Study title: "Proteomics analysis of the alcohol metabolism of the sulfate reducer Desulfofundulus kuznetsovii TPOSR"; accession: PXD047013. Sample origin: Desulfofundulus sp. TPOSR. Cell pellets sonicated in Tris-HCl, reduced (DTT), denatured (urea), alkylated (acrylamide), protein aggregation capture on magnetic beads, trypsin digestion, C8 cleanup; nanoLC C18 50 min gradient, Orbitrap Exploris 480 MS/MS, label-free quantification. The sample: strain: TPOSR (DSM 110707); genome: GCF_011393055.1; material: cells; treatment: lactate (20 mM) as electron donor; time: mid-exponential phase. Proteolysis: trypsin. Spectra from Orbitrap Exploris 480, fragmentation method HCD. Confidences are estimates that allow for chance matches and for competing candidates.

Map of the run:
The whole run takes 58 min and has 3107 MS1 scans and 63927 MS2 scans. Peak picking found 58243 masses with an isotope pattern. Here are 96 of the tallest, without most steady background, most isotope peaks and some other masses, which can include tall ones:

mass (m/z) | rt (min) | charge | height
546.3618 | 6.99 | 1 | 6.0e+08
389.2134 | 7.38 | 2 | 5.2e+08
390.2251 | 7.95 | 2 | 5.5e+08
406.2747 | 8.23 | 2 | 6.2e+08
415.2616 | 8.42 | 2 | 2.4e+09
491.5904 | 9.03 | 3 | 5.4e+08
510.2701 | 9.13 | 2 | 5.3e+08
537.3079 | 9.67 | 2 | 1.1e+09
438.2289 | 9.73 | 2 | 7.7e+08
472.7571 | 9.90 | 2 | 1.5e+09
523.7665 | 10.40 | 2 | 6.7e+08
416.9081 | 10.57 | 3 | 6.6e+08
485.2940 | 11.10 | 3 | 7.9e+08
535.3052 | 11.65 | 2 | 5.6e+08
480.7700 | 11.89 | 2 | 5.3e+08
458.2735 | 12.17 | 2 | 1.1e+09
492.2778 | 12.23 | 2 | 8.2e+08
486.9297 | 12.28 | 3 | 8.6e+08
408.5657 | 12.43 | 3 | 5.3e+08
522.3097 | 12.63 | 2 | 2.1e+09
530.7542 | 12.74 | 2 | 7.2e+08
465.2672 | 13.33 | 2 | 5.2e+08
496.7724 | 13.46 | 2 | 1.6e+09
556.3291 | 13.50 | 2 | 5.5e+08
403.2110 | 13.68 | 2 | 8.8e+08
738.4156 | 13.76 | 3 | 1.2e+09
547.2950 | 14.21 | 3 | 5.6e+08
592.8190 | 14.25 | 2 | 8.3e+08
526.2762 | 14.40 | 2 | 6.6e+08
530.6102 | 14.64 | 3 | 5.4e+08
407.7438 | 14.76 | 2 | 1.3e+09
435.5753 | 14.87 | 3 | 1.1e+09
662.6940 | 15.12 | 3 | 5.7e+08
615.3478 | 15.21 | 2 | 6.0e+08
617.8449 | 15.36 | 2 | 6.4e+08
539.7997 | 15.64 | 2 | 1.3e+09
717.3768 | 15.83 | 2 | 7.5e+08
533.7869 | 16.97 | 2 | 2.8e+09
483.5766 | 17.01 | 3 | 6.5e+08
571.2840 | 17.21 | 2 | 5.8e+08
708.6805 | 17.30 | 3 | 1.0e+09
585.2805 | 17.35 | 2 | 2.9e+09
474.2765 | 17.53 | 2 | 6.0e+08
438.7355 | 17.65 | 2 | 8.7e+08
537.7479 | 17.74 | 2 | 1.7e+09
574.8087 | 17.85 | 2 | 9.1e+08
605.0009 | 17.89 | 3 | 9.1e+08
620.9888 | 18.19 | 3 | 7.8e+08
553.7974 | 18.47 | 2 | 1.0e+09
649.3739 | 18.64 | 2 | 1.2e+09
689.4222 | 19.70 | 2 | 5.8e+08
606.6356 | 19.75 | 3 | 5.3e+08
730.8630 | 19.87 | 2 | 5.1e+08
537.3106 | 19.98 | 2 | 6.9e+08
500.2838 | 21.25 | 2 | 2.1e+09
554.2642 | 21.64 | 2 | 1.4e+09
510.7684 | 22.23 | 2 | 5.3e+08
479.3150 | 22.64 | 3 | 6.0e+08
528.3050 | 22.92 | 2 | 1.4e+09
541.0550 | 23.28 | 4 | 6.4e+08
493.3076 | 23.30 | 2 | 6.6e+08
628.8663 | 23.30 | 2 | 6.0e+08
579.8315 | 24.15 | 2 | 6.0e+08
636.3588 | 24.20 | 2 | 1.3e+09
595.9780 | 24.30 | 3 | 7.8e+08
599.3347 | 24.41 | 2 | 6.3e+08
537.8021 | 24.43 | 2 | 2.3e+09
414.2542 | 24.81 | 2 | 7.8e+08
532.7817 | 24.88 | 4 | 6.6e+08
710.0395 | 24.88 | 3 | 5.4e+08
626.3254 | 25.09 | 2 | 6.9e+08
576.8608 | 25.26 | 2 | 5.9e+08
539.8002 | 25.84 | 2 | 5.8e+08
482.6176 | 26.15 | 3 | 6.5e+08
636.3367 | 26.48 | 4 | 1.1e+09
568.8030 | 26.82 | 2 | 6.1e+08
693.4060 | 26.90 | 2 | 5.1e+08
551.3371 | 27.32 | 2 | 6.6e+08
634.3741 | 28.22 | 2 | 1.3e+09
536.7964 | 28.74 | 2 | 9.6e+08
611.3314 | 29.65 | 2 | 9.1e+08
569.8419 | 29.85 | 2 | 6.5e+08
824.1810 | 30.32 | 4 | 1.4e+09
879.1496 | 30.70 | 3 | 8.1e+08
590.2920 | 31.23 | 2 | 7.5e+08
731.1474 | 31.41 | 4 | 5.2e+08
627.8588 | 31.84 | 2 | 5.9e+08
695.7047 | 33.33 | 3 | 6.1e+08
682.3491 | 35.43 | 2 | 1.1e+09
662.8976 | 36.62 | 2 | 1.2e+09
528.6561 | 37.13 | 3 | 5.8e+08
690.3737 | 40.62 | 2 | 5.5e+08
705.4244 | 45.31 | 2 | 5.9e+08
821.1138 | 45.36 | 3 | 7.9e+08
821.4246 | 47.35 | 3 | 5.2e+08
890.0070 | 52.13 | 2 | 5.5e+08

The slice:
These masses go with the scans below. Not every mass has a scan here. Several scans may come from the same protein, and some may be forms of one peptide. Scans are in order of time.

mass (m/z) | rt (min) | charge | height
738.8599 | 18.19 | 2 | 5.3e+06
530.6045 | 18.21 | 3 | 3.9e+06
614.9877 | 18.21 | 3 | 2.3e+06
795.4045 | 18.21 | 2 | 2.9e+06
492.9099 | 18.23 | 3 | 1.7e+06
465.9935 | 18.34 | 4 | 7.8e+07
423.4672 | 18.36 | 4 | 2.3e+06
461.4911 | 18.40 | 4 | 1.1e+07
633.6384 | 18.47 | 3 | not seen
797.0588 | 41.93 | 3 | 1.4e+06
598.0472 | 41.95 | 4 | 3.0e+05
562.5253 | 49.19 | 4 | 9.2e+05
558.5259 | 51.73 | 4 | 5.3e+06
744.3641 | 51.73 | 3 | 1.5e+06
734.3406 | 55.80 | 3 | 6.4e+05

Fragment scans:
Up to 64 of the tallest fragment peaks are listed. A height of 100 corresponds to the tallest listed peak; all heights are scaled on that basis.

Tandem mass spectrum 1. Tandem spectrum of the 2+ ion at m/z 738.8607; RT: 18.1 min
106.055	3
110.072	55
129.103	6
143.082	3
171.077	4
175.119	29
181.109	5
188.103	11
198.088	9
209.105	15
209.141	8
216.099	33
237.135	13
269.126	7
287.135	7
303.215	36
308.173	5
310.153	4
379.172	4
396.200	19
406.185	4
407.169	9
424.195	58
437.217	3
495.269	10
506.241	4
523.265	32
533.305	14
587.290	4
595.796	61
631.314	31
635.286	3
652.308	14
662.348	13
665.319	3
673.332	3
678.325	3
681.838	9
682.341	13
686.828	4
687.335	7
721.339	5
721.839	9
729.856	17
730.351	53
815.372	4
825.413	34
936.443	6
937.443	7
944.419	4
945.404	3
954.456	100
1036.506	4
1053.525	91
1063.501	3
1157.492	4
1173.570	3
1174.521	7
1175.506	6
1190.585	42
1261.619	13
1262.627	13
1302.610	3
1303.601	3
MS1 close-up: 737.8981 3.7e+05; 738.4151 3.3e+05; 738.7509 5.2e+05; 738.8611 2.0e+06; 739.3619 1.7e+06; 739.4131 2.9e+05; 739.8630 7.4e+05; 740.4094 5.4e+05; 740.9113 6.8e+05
Peak identities:
* 175.12 = y1 +R
* 303.22 = y2 +K
* 533.31 = y4 +TE
* 662.35 = y5 +E
* 825.41 = y6 +Y
* 954.46 = y7 +E
* 1053.53 = y8 +V
* 1190.59 = y9 +H
* 595.80 = y9^2
* 1261.62 = y10 +A
* 631.31 = y10^2
* 681.84 = y11^2 +T
* 216.10 = b2 +NT
* 287.14 = b3 +A
* 424.20 = b4 +H
* 523.27 = b5 +V
* 652.31 = b6 +E
* 815.37 = b7 +Y
* 944.42 = b8 +E
* 1302.61 = b11 +TEK
* 936.44 = y7-18
* 1036.51 = y8-17
* 198.09 = b2-18
* 269.13 = b3-18
* 406.19 = b4-18
* 407.17 = b4-17
* 506.24 = b5-17
* 635.29 = b6-17
* 188.10 = a2
* 396.20 = a4
* 495.27 = a5
* 729.86 = parent-18^2
* 730.35 = parent-17^2
* 181.11 = AH-28 internal
* 209.11 = AH internal
* 209.14 = HV-28 internal
* 237.14 = HV internal
* 308.17 = AHV internal
* 310.15 = TAH internal
* 437.22 = AHVE internal
* 110.07 = Imm-H
* 682.34 = y11^2+i
* 937.44 = y7-18+i
* 1262.63 = y10+i
Possible identities: {"NTAHVEYETEKR": "99%"}
From: Elongation factor Tu (tuf, A0A1M6M036, Desulfofundulus thermosubterraneus)

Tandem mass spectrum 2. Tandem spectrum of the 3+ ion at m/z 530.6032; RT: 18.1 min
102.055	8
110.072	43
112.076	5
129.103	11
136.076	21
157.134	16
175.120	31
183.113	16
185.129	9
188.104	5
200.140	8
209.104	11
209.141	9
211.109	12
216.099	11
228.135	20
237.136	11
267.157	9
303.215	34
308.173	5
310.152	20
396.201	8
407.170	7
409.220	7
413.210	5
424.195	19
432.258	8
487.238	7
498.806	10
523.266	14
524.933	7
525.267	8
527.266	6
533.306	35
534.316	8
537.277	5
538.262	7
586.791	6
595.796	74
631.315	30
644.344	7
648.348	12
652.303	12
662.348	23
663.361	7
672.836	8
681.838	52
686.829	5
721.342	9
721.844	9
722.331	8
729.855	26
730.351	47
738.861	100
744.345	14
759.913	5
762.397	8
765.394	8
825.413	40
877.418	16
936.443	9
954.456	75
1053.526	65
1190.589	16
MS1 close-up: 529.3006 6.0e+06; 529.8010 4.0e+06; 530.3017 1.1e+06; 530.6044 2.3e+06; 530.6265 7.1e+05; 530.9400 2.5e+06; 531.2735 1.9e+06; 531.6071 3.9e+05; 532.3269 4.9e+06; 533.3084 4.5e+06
Against scan 1, this peptide measures about 113.08 Da heavier. The two peak together, so the shorter may have broken off the longer in the ion source. Shared peaks include scan 1's y5, y6, y7, y8, y9, y9^2, y10^2 and y11^2. Moved by the same mass: scan 1's b4 to 537.28 (b5 here), b6 to 765.39 (b7 here).
Peak identities:
* 175.12 = y1 +R
* 303.22 = y2 +K
* 432.26 = y3 +E
* 533.31 = y4 +T
* 267.16 = y4^2
* 662.35 = y5 +E
* 825.41 = y6 +Y
* 413.21 = y6^2
* 954.46 = y7 +E
* 1053.53 = y8 +V
* 527.27 = y8^2
* 1190.59 = y9 +H
* 595.80 = y9^2
* 631.32 = y10^2 +A
* 681.84 = y11^2 +T
* 738.86 = y12^2 +N
* 228.14 = b2 +IN
* 537.28 = b5 +TAH
* 765.39 = b7 +VE
* 644.34 = y5-18
* 936.44 = y7-18
* 586.79 = y9-18^2
* 672.84 = y11-18^2
* 729.86 = y12-18^2
* 730.35 = y12-17^2
* 211.11 = b2-17
* 200.14 = a2
* 524.93 = parent-17^3
* 188.10 = NT-28 internal
* 209.10 = AH internal
* 209.14 = HV-28 internal
* 216.10 = NT internal
* 237.14 = HV internal
* 308.17 = AHV internal
* 310.15 = TAH internal
* 409.22 = TAHV internal
* 424.20 = NTAH internal
* 102.06 = Imm-E
* 110.07 = Imm-H
* 136.08 = Imm-Y
* 525.27 = parent-17^3+i
Possible identities: {"INTAHVEYETEKR": "99%"}
From: Elongation factor Tu (tuf, A0A1M6M036, Desulfofundulus thermosubterraneus)

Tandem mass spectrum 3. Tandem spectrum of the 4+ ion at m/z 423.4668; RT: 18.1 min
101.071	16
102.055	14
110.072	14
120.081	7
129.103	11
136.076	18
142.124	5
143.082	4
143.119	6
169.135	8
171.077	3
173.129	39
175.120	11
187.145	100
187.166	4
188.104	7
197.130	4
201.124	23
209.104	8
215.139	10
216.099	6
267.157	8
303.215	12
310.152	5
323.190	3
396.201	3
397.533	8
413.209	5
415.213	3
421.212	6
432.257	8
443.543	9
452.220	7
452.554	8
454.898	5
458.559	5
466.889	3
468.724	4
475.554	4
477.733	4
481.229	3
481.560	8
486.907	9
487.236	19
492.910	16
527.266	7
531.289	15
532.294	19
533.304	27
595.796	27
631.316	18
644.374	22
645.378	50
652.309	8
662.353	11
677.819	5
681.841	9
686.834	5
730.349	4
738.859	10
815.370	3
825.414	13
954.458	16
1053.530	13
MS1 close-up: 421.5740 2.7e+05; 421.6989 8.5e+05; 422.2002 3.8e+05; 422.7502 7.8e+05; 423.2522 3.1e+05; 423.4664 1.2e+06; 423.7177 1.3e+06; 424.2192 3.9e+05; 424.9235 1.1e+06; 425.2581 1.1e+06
Relative to scan 2, the neutral mass is about 101.05 Da heavier. Recurring here: that scan's y6^2, y7, y8, y8^2, y9^2, y10^2, y11^2 and y12^2.
Peak identities:
* 175.12 = y1 +R
* 303.22 = y2 +K
* 432.26 = y3 +E
* 533.30 = y4 +T
* 267.16 = y4^2
* 662.35 = y5 +E
* 825.41 = y6 +Y
* 413.21 = y6^2
* 954.46 = y7 +E
* 477.73 = y7^2
* 1053.53 = y8 +V
* 527.27 = y8^2
* 595.80 = y9^2 +H
* 397.53 = y9^3
* 631.32 = y10^2 +A
* 421.21 = y10^3
* 681.84 = y11^2 +T
* 454.90 = y11^3
* 738.86 = y12^2 +N
* 492.91 = y12^3
* 215.14 = b2 +TI
* 468.72 = y7-18^2
* 730.35 = y12-17^2
* 197.13 = b2-18
* 187.15 = a2
* 188.10 = NT-28 internal
* 209.10 = AH internal
* 216.10 = NT internal
* 310.15 = TAH internal
* 102.06 = Imm-E
* 110.07 = Imm-H
* 136.08 = Imm-Y
Possible identities: {"TINTAHVEYETEKR": "99%"}
From: Elongation factor Tu (tuf, A0A1M6M036, Desulfofundulus thermosubterraneus)

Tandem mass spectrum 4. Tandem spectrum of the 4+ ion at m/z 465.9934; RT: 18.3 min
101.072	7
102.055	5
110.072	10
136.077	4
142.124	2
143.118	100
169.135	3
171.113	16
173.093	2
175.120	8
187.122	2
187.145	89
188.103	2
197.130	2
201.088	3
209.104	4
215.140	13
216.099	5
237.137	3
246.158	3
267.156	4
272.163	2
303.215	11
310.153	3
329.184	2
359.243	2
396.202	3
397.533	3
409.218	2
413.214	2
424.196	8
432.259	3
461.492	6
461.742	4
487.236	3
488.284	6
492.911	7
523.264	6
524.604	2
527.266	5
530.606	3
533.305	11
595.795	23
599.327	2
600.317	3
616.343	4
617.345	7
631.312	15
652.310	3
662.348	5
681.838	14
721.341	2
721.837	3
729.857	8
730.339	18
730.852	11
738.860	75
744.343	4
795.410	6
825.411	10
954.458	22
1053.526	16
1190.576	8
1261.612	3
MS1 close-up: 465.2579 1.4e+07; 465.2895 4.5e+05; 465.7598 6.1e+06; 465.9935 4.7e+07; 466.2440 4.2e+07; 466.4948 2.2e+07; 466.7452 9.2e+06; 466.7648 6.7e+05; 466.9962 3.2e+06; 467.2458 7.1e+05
Compared with scan 3, this peptide measures about 170.11 Da heavier. The two peak together, so the shorter may have broken off the longer in the ion source. The peaks in common include that scan's y8, y8^2, y9^2, y9^3, y10^2, y11^2, y12^2 and y12^3.
Peak identities:
* 175.12 = y1 +R
* 303.22 = y2 +K
* 432.26 = y3 +E
* 533.31 = y4 +T
* 267.16 = y4^2
* 662.35 = y5 +E
* 825.41 = y6 +Y
* 413.21 = y6^2
* 954.46 = y7 +E
* 1053.53 = y8 +V
* 527.27 = y8^2
* 1190.58 = y9 +H
* 595.80 = y9^2
* 397.53 = y9^3
* 1261.61 = y10 +A
* 631.31 = y10^2
* 681.84 = y11^2 +T
* 738.86 = y12^2 +N
* 492.91 = y12^3
* 795.41 = y13^2 +I
* 530.61 = y13^3
* 171.11 = b2 +GI
* 272.16 = b3 +T
* 729.86 = y12-18^2
* 730.34 = y12-17^2
* 396.20 = b8-17^2
* 143.12 = a2
* 461.49 = parent-18^4
* 461.74 = parent-17^4
* 173.09 = TA internal
* 187.15 = IT-28 internal
* 188.10 = NT-28 internal
* 197.13 = IT-18 internal
* 209.10 = AH internal
* 215.14 = IT internal
* 216.10 = NT internal
* 237.14 = HV internal
* 310.15 = TAH internal
* 329.18 = TIN internal
* 409.22 = TAHV internal
* 424.20 = NTAH internal
* 102.06 = Imm-E
* 110.07 = Imm-H
* 136.08 = Imm-Y
Possible identities: {"GITINTAHVEYETEKR": "99%"}
From: Elongation factor Tu (tuf, A0A1M6M036, Desulfofundulus thermosubterraneus)

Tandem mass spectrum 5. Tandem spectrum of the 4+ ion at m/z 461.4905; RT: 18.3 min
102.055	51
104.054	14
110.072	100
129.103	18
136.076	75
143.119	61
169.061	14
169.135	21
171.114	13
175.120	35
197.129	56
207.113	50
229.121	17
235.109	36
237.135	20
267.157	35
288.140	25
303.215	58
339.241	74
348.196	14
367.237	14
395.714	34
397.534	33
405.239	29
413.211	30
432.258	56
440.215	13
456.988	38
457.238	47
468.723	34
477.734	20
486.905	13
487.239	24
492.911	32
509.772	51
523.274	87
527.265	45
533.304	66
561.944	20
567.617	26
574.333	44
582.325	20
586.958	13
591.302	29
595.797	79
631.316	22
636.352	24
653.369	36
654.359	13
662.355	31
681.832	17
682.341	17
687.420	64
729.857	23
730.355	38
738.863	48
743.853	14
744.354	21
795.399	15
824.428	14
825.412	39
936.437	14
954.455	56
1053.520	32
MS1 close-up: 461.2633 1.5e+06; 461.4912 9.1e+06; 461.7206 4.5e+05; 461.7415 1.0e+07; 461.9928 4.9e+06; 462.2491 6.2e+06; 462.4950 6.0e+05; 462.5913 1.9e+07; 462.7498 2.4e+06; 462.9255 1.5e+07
Against scan 4, this peptide measures about 18.01 Da lighter. Recurring here: scan 4's y8^2, y9^2, y9^3, y10^2, y11^2, y12^2, y12^3 and y13^2.
Peak identities:
* 175.12 = y1 +R
* 303.22 = y2 +K
* 432.26 = y3 +E
* 533.30 = y4 +T
* 267.16 = y4^2
* 662.36 = y5 +E
* 825.41 = y6 +Y
* 413.21 = y6^2
* 954.46 = y7 +E
* 477.73 = y7^2
* 1053.52 = y8 +V
* 527.27 = y8^2
* 595.80 = y9^2 +H
* 397.53 = y9^3
* 631.32 = y10^2 +A
* 681.83 = y11^2 +T
* 738.86 = y12^2 +N
* 492.91 = y12^3
* 795.40 = y13^2 +I
* 171.11 = b2 +GI
* 367.24 = b4 +T[Dehydrated]I
* 582.33 = b6 +NT
* 653.37 = b7 +A
* 395.71 = b8^2 +H
* 509.77 = b10^2 +VE
* 591.30 = b11^2 +Y
* 936.44 = y7-18
* 468.72 = y7-18^2
* 729.86 = y12-18^2
* 730.36 = y12-17^2
* 143.12 = a2
* 339.24 = a4
* 456.99 = parent-18^4
* 457.24 = parent-17^4
* 169.14 = IT[Dehydrated]-28 internal
* 197.13 = IT[Dehydrated] internal
* 229.12 = VE internal
* 237.14 = HV internal
* 102.06 = Imm-E
* 110.07 = Imm-H
* 136.08 = Imm-Y
Possible identities: {"GIT[Dehydrated]INTAHVEYETEKR": "75%", "GITINT[Dehydrated]AHVEYETEKR": "15%"}
Too few site-determining ions to place the modification firmly.
From: Elongation factor Tu (tuf, A0A1M6M036, Desulfofundulus thermosubterraneus)

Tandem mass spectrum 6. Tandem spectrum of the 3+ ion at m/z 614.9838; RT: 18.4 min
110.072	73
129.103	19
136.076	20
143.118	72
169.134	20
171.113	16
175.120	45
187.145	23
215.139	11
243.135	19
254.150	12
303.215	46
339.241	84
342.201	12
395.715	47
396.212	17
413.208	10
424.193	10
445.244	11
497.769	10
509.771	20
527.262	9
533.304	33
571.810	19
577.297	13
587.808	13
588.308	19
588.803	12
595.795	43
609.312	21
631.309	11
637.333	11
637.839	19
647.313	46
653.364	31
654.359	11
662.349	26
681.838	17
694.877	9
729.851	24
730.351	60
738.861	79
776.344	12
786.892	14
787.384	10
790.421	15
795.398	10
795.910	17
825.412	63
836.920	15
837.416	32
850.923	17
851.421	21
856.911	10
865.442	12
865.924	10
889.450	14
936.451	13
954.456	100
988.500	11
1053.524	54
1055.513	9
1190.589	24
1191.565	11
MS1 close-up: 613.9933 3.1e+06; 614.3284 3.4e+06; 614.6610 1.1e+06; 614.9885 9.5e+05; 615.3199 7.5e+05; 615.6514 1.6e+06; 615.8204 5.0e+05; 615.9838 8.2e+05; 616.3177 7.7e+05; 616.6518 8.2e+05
Against scan 4, this peptide measures about 18.01 Da lighter. The peaks in common include that scan's y8, y8^2, y9, y9^2, y10^2, y11^2, y12^2 and y13^2. Shifted by that mass: that scan's b3 to 254.15.
Peak identities:
* 175.12 = y1 +R
* 303.22 = y2 +K
* 533.30 = y4 +TE
* 662.35 = y5 +E
* 825.41 = y6 +Y
* 413.21 = y6^2
* 954.46 = y7 +E
* 1053.52 = y8 +V
* 527.26 = y8^2
* 1190.59 = y9 +H
* 595.80 = y9^2
* 631.31 = y10^2 +A
* 681.84 = y11^2 +T
* 738.86 = y12^2 +N
* 795.40 = y13^2 +I
* 836.92 = y14^2 +T[Dehydrated]
* 171.11 = b2 +GI
* 254.15 = b3 +T[Dehydrated]
* 653.36 = b7
* 790.42 = b8 +H
* 395.72 = b8^2
* 445.24 = b9^2 +V
* 509.77 = b10^2 +E
* 936.45 = y7-18
* 729.85 = y12-18^2
* 730.35 = y12-17^2
* 786.89 = y13-17^2
* 647.31 = b12-17^2
* 143.12 = a2
* 609.31 = parent-17^3
* 424.19 = NTAH internal
* 110.07 = Imm-H
* 136.08 = Imm-Y
Possible identities: {"GIT[Dehydrated]INTAHVEYETEKR": "90%"}
From: Elongation factor Tu (tuf, A0A1M6M036, Desulfofundulus thermosubterraneus)

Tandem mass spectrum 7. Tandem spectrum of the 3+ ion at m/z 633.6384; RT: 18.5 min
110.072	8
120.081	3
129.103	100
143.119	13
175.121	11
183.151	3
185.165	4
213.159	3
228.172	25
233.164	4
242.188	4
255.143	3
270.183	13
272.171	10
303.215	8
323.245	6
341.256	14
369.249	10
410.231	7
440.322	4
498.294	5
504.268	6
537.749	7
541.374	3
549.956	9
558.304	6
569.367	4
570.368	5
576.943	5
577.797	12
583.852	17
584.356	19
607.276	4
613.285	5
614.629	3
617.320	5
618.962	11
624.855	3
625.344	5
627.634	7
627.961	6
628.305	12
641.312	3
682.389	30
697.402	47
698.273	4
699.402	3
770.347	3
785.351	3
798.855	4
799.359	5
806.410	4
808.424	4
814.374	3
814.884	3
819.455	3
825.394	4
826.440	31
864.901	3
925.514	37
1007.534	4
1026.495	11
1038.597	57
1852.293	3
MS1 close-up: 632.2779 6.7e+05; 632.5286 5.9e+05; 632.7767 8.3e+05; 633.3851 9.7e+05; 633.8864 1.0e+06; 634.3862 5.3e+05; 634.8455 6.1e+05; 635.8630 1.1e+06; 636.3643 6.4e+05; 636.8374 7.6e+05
Peak identities: nothing assigned
Possible identities: no reliable match

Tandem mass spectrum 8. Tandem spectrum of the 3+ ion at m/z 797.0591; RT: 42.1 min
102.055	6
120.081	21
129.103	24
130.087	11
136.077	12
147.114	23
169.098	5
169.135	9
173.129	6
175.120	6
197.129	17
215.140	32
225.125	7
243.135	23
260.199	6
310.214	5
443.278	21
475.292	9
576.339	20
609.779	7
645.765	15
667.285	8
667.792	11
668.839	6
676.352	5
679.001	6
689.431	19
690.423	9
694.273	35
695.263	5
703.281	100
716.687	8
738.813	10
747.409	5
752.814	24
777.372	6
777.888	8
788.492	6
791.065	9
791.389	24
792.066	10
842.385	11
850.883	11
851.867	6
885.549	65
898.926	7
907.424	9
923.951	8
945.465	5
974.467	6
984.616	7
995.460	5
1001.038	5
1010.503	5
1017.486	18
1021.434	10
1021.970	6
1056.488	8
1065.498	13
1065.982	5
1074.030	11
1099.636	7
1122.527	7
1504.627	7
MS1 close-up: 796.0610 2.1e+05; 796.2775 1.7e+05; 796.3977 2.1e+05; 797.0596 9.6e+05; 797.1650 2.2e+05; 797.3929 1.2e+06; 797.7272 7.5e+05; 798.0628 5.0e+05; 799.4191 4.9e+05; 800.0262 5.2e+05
Peak identities:
* 147.11 = y1 +K
* 260.20 = y2 +L
* 475.29 = y5 +GSA
* 576.34 = y6 +T
* 689.43 = y7 +I
* 788.49 = y8 +V
* 885.55 = y9 +P
* 443.28 = y9^2
* 984.62 = y10 +V
* 1099.64 = y11 +D
* 1017.49 = y19^2
* 1074.03 = y20^2 +L
* 243.14 = b2 +EL
* 1504.63 = b13
* 129.10 = y1-18
* 130.09 = y1-17
* 1065.50 = y20-17^2
* 225.13 = b2-18
* 102.06 = a1
* 215.14 = a2
* 791.07 = parent-18^3
* 791.39 = parent-17^3
* 169.14 = VP-28 internal
* 197.13 = VP internal
* 310.21 = PVI internal
* 120.08 = Imm-F
* 136.08 = Imm-Y
Possible identities: {"ELLSTYEFPGDDVPVITGSALK with a calcium ion in place of two protons (+37.947 Da) (unlocalised)": "90%"}
From: Elongation factor Tu (tuf, A0A1M6M036, Desulfofundulus thermosubterraneus)

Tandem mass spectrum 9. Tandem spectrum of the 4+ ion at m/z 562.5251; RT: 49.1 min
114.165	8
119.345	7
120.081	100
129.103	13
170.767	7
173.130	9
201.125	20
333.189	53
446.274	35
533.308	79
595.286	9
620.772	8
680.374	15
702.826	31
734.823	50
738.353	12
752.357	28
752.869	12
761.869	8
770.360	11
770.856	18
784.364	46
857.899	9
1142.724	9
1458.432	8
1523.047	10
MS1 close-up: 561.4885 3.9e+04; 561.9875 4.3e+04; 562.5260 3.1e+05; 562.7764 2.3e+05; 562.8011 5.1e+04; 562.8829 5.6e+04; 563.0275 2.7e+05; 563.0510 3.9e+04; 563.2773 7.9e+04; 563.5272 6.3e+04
Peak identities:
* 333.19 = y3 +TGR
* 446.27 = y4 +I
* 533.31 = y5 +S
* 680.37 = y6 +F
* 734.82 = b12^2
* 784.36 = b13^2 +V
* 857.90 = b14^2 +F
* 173.13 = SI-28 internal
* 201.13 = SI internal
* 120.08 = Imm-F
Possible identities: {"DIDKPFLM[Oxidation]PIEDVFSITGR with a calcium ion in place of two protons (+37.947 Da) (unlocalised)": "35%"}
From: Elongation factor Tu (tuf, A0A1M6M036, Desulfofundulus thermosubterraneus), if the peptide is right

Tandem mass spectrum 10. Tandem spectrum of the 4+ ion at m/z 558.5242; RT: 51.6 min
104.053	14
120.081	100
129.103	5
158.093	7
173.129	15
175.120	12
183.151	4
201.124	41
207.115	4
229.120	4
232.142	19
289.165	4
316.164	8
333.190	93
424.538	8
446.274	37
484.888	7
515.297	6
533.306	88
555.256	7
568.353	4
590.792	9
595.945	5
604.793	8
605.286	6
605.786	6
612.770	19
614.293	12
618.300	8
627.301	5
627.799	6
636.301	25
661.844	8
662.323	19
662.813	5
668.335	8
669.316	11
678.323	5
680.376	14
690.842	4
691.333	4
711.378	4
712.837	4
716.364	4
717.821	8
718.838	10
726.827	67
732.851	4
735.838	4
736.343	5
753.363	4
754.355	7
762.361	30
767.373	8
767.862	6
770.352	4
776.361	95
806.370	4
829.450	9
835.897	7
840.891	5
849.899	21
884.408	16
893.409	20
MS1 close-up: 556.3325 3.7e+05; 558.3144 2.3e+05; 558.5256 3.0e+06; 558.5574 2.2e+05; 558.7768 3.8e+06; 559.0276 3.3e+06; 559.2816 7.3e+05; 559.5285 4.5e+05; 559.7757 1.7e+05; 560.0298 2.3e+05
Peak identities:
* 175.12 = y1 +R
* 232.14 = y2 +G
* 333.19 = y3 +T
* 446.27 = y4 +I
* 533.31 = y5 +S
* 680.38 = y6 +F
* 636.30 = y11^2
* 668.34 = y17^3
* 229.12 = b2 +DI
* 716.36 = b6
* 829.45 = b7 +L
* 669.32 = b11^2
* 726.83 = b12^2 +D
* 776.36 = b13^2 +V
* 849.90 = b14^2 +F
* 893.41 = b15^2 +S
* 158.09 = y1-17
* 316.16 = y3-17
* 515.30 = y5-18
* 627.30 = y11-18^2
* 717.82 = b12-18^2
* 840.89 = b14-18^2
* 884.41 = b15-18^2
* 201.12 = a2
* 104.05 = Imm-M
* 120.08 = Imm-F
* 627.80 = y11-18^2+i
Possible identities: {"DIDKPFLMPIEDVFSITGR with a calcium ion in place of two protons (+37.947 Da) (unlocalised)": "90%"}
From: Elongation factor Tu (tuf, A0A1M6M036, Desulfofundulus thermosubterraneus)

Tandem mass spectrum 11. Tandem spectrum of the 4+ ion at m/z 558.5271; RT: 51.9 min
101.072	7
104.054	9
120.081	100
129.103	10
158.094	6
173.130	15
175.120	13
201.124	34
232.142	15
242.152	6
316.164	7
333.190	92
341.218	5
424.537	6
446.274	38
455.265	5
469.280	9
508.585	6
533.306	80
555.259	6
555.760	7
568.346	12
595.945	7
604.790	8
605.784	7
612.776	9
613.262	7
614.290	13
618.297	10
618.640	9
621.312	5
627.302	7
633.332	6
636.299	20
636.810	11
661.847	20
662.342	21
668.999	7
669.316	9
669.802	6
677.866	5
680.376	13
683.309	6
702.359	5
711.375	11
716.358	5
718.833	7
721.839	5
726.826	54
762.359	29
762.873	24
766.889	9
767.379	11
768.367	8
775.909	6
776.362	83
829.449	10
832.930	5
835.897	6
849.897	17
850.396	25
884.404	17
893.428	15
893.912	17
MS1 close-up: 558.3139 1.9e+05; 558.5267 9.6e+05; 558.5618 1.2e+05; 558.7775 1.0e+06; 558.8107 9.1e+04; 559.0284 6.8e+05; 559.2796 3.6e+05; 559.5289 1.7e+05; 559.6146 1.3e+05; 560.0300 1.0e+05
The same precursor as scan 10 and at about the same time. A modification may sit on another residue here, which would move the fragments between the two sites. Recurring here: that scan's b15^2, y1, y2, y3, y4, y5, y6 and y11^2.
Peak identities:
* 175.12 = y1 +R
* 232.14 = y2 +G
* 333.19 = y3 +T
* 446.27 = y4 +I
* 533.31 = y5 +S
* 680.38 = y6 +F
* 636.30 = y11^2
* 716.36 = b6
* 829.45 = b7 +L
* 669.32 = b11^2
* 726.83 = b12^2 +D
* 776.36 = b13^2 +V
* 849.90 = b14^2 +F
* 893.43 = b15^2 +S
* 158.09 = y1-17
* 316.16 = y3-17
* 627.30 = y11-18^2
* 884.40 = b15-18^2
* 201.12 = a2
* 104.05 = Imm-M
* 120.08 = Imm-F
* 850.40 = b14^2+i
Possible identities: {"DIDKPFLMPIEDVFSITGR + a potassium ion in place of a proton (+37.956 Da) (site open)": "90%"}
From: Elongation factor Tu (tuf, A0A1M6M036, Desulfofundulus thermosubterraneus)

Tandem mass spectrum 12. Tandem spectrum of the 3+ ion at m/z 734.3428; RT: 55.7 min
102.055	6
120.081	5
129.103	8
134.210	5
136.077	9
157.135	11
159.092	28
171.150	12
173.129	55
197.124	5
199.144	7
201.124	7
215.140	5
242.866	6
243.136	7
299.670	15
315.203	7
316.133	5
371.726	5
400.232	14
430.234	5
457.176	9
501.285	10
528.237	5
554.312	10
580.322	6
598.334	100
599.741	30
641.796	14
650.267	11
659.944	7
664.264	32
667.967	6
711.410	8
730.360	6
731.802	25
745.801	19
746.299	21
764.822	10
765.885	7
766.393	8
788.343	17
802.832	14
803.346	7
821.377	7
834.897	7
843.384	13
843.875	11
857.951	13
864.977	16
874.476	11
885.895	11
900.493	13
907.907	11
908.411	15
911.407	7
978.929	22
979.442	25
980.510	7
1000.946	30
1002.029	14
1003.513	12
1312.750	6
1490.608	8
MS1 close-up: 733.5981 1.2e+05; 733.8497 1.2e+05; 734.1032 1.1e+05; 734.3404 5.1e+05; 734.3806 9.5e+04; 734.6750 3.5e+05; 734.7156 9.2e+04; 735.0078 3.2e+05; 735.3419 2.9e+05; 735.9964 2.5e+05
Peak identities:
* 400.23 = y3 +PQR
* 501.29 = y4 +T
* 598.33 = y5 +P
* 299.67 = y5^2
* 711.41 = y6 +I
* 874.48 = y7 +Y
* 1003.51 = y8 +E
* 843.38 = y14^2
* 907.91 = y15^2 +E
* 1000.95 = y16^2 +W
* 201.12 = b2 +SI
* 1490.61 = b12
* 580.32 = y5-18
* 173.13 = a2
* 102.06 = Imm-E
* 136.08 = Imm-Y
* 159.09 = Imm-W
* 908.41 = y15^2+i
Possible identities: {"SIWELMDAVDEYIPTPQR, carrying a potassium ion in place of a proton (+37.956 Da) at an undetermined site": "90%"}
From: Elongation factor Tu (tuf, A0A1M6M036, Desulfofundulus thermosubterraneus)

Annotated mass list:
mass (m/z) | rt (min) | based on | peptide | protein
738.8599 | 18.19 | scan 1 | NTAHVEYETEKR | tuf
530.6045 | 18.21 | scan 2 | INTAHVEYETEKR | tuf
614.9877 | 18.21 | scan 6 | GIT[Dehydrated]INTAHVEYETEKR | tuf
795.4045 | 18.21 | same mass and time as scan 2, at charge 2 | INTAHVEYETEKR | tuf
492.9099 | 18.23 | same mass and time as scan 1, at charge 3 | NTAHVEYETEKR | tuf
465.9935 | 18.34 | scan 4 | GITINTAHVEYETEKR | tuf
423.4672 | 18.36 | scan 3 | TINTAHVEYETEKR | tuf
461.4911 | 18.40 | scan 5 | GIT[Dehydrated]INTAHVEYETEKR (site uncertain) | tuf
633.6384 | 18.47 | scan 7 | unknown | -
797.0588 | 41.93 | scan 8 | ELLSTYEFPGDDVPVITGSALK with a calcium ion in place of two protons (+37.947 Da); the site is not settled | tuf
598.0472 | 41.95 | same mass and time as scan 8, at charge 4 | ELLSTYEFPGDDVPVITGSALK, carrying a calcium ion in place of two protons (+37.947 Da) at an undetermined site | tuf
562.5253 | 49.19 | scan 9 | DIDKPFLM[Oxidation]PIEDVFSITGR + a calcium ion in place of two protons (+37.947 Da) (site open) (only a guess) | tuf, if the peptide is right
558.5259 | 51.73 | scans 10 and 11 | DIDKPFLMPIEDVFSITGR, carrying a potassium ion in place of a proton (+37.956 Da) at an undetermined site | tuf
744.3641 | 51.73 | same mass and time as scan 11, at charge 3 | DIDKPFLMPIEDVFSITGR with a potassium ion in place of a proton (+37.956 Da); the site is not settled | tuf
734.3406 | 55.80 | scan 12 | SIWELMDAVDEYIPTPQR with a potassium ion in place of a proton (+37.956 Da); the site is not settled | tuf

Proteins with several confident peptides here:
- Scans 1, 2, 3, 4, 5, 6, 8, 10, 11 and 12: 7 peptides of Elongation factor Tu (tuf, A0A1M6M036, Desulfofundulus thermosubterraneus). These scans cover residues 60-75, 156-177 and 193-229 of its 400 residues. Scan 9 may belong here too.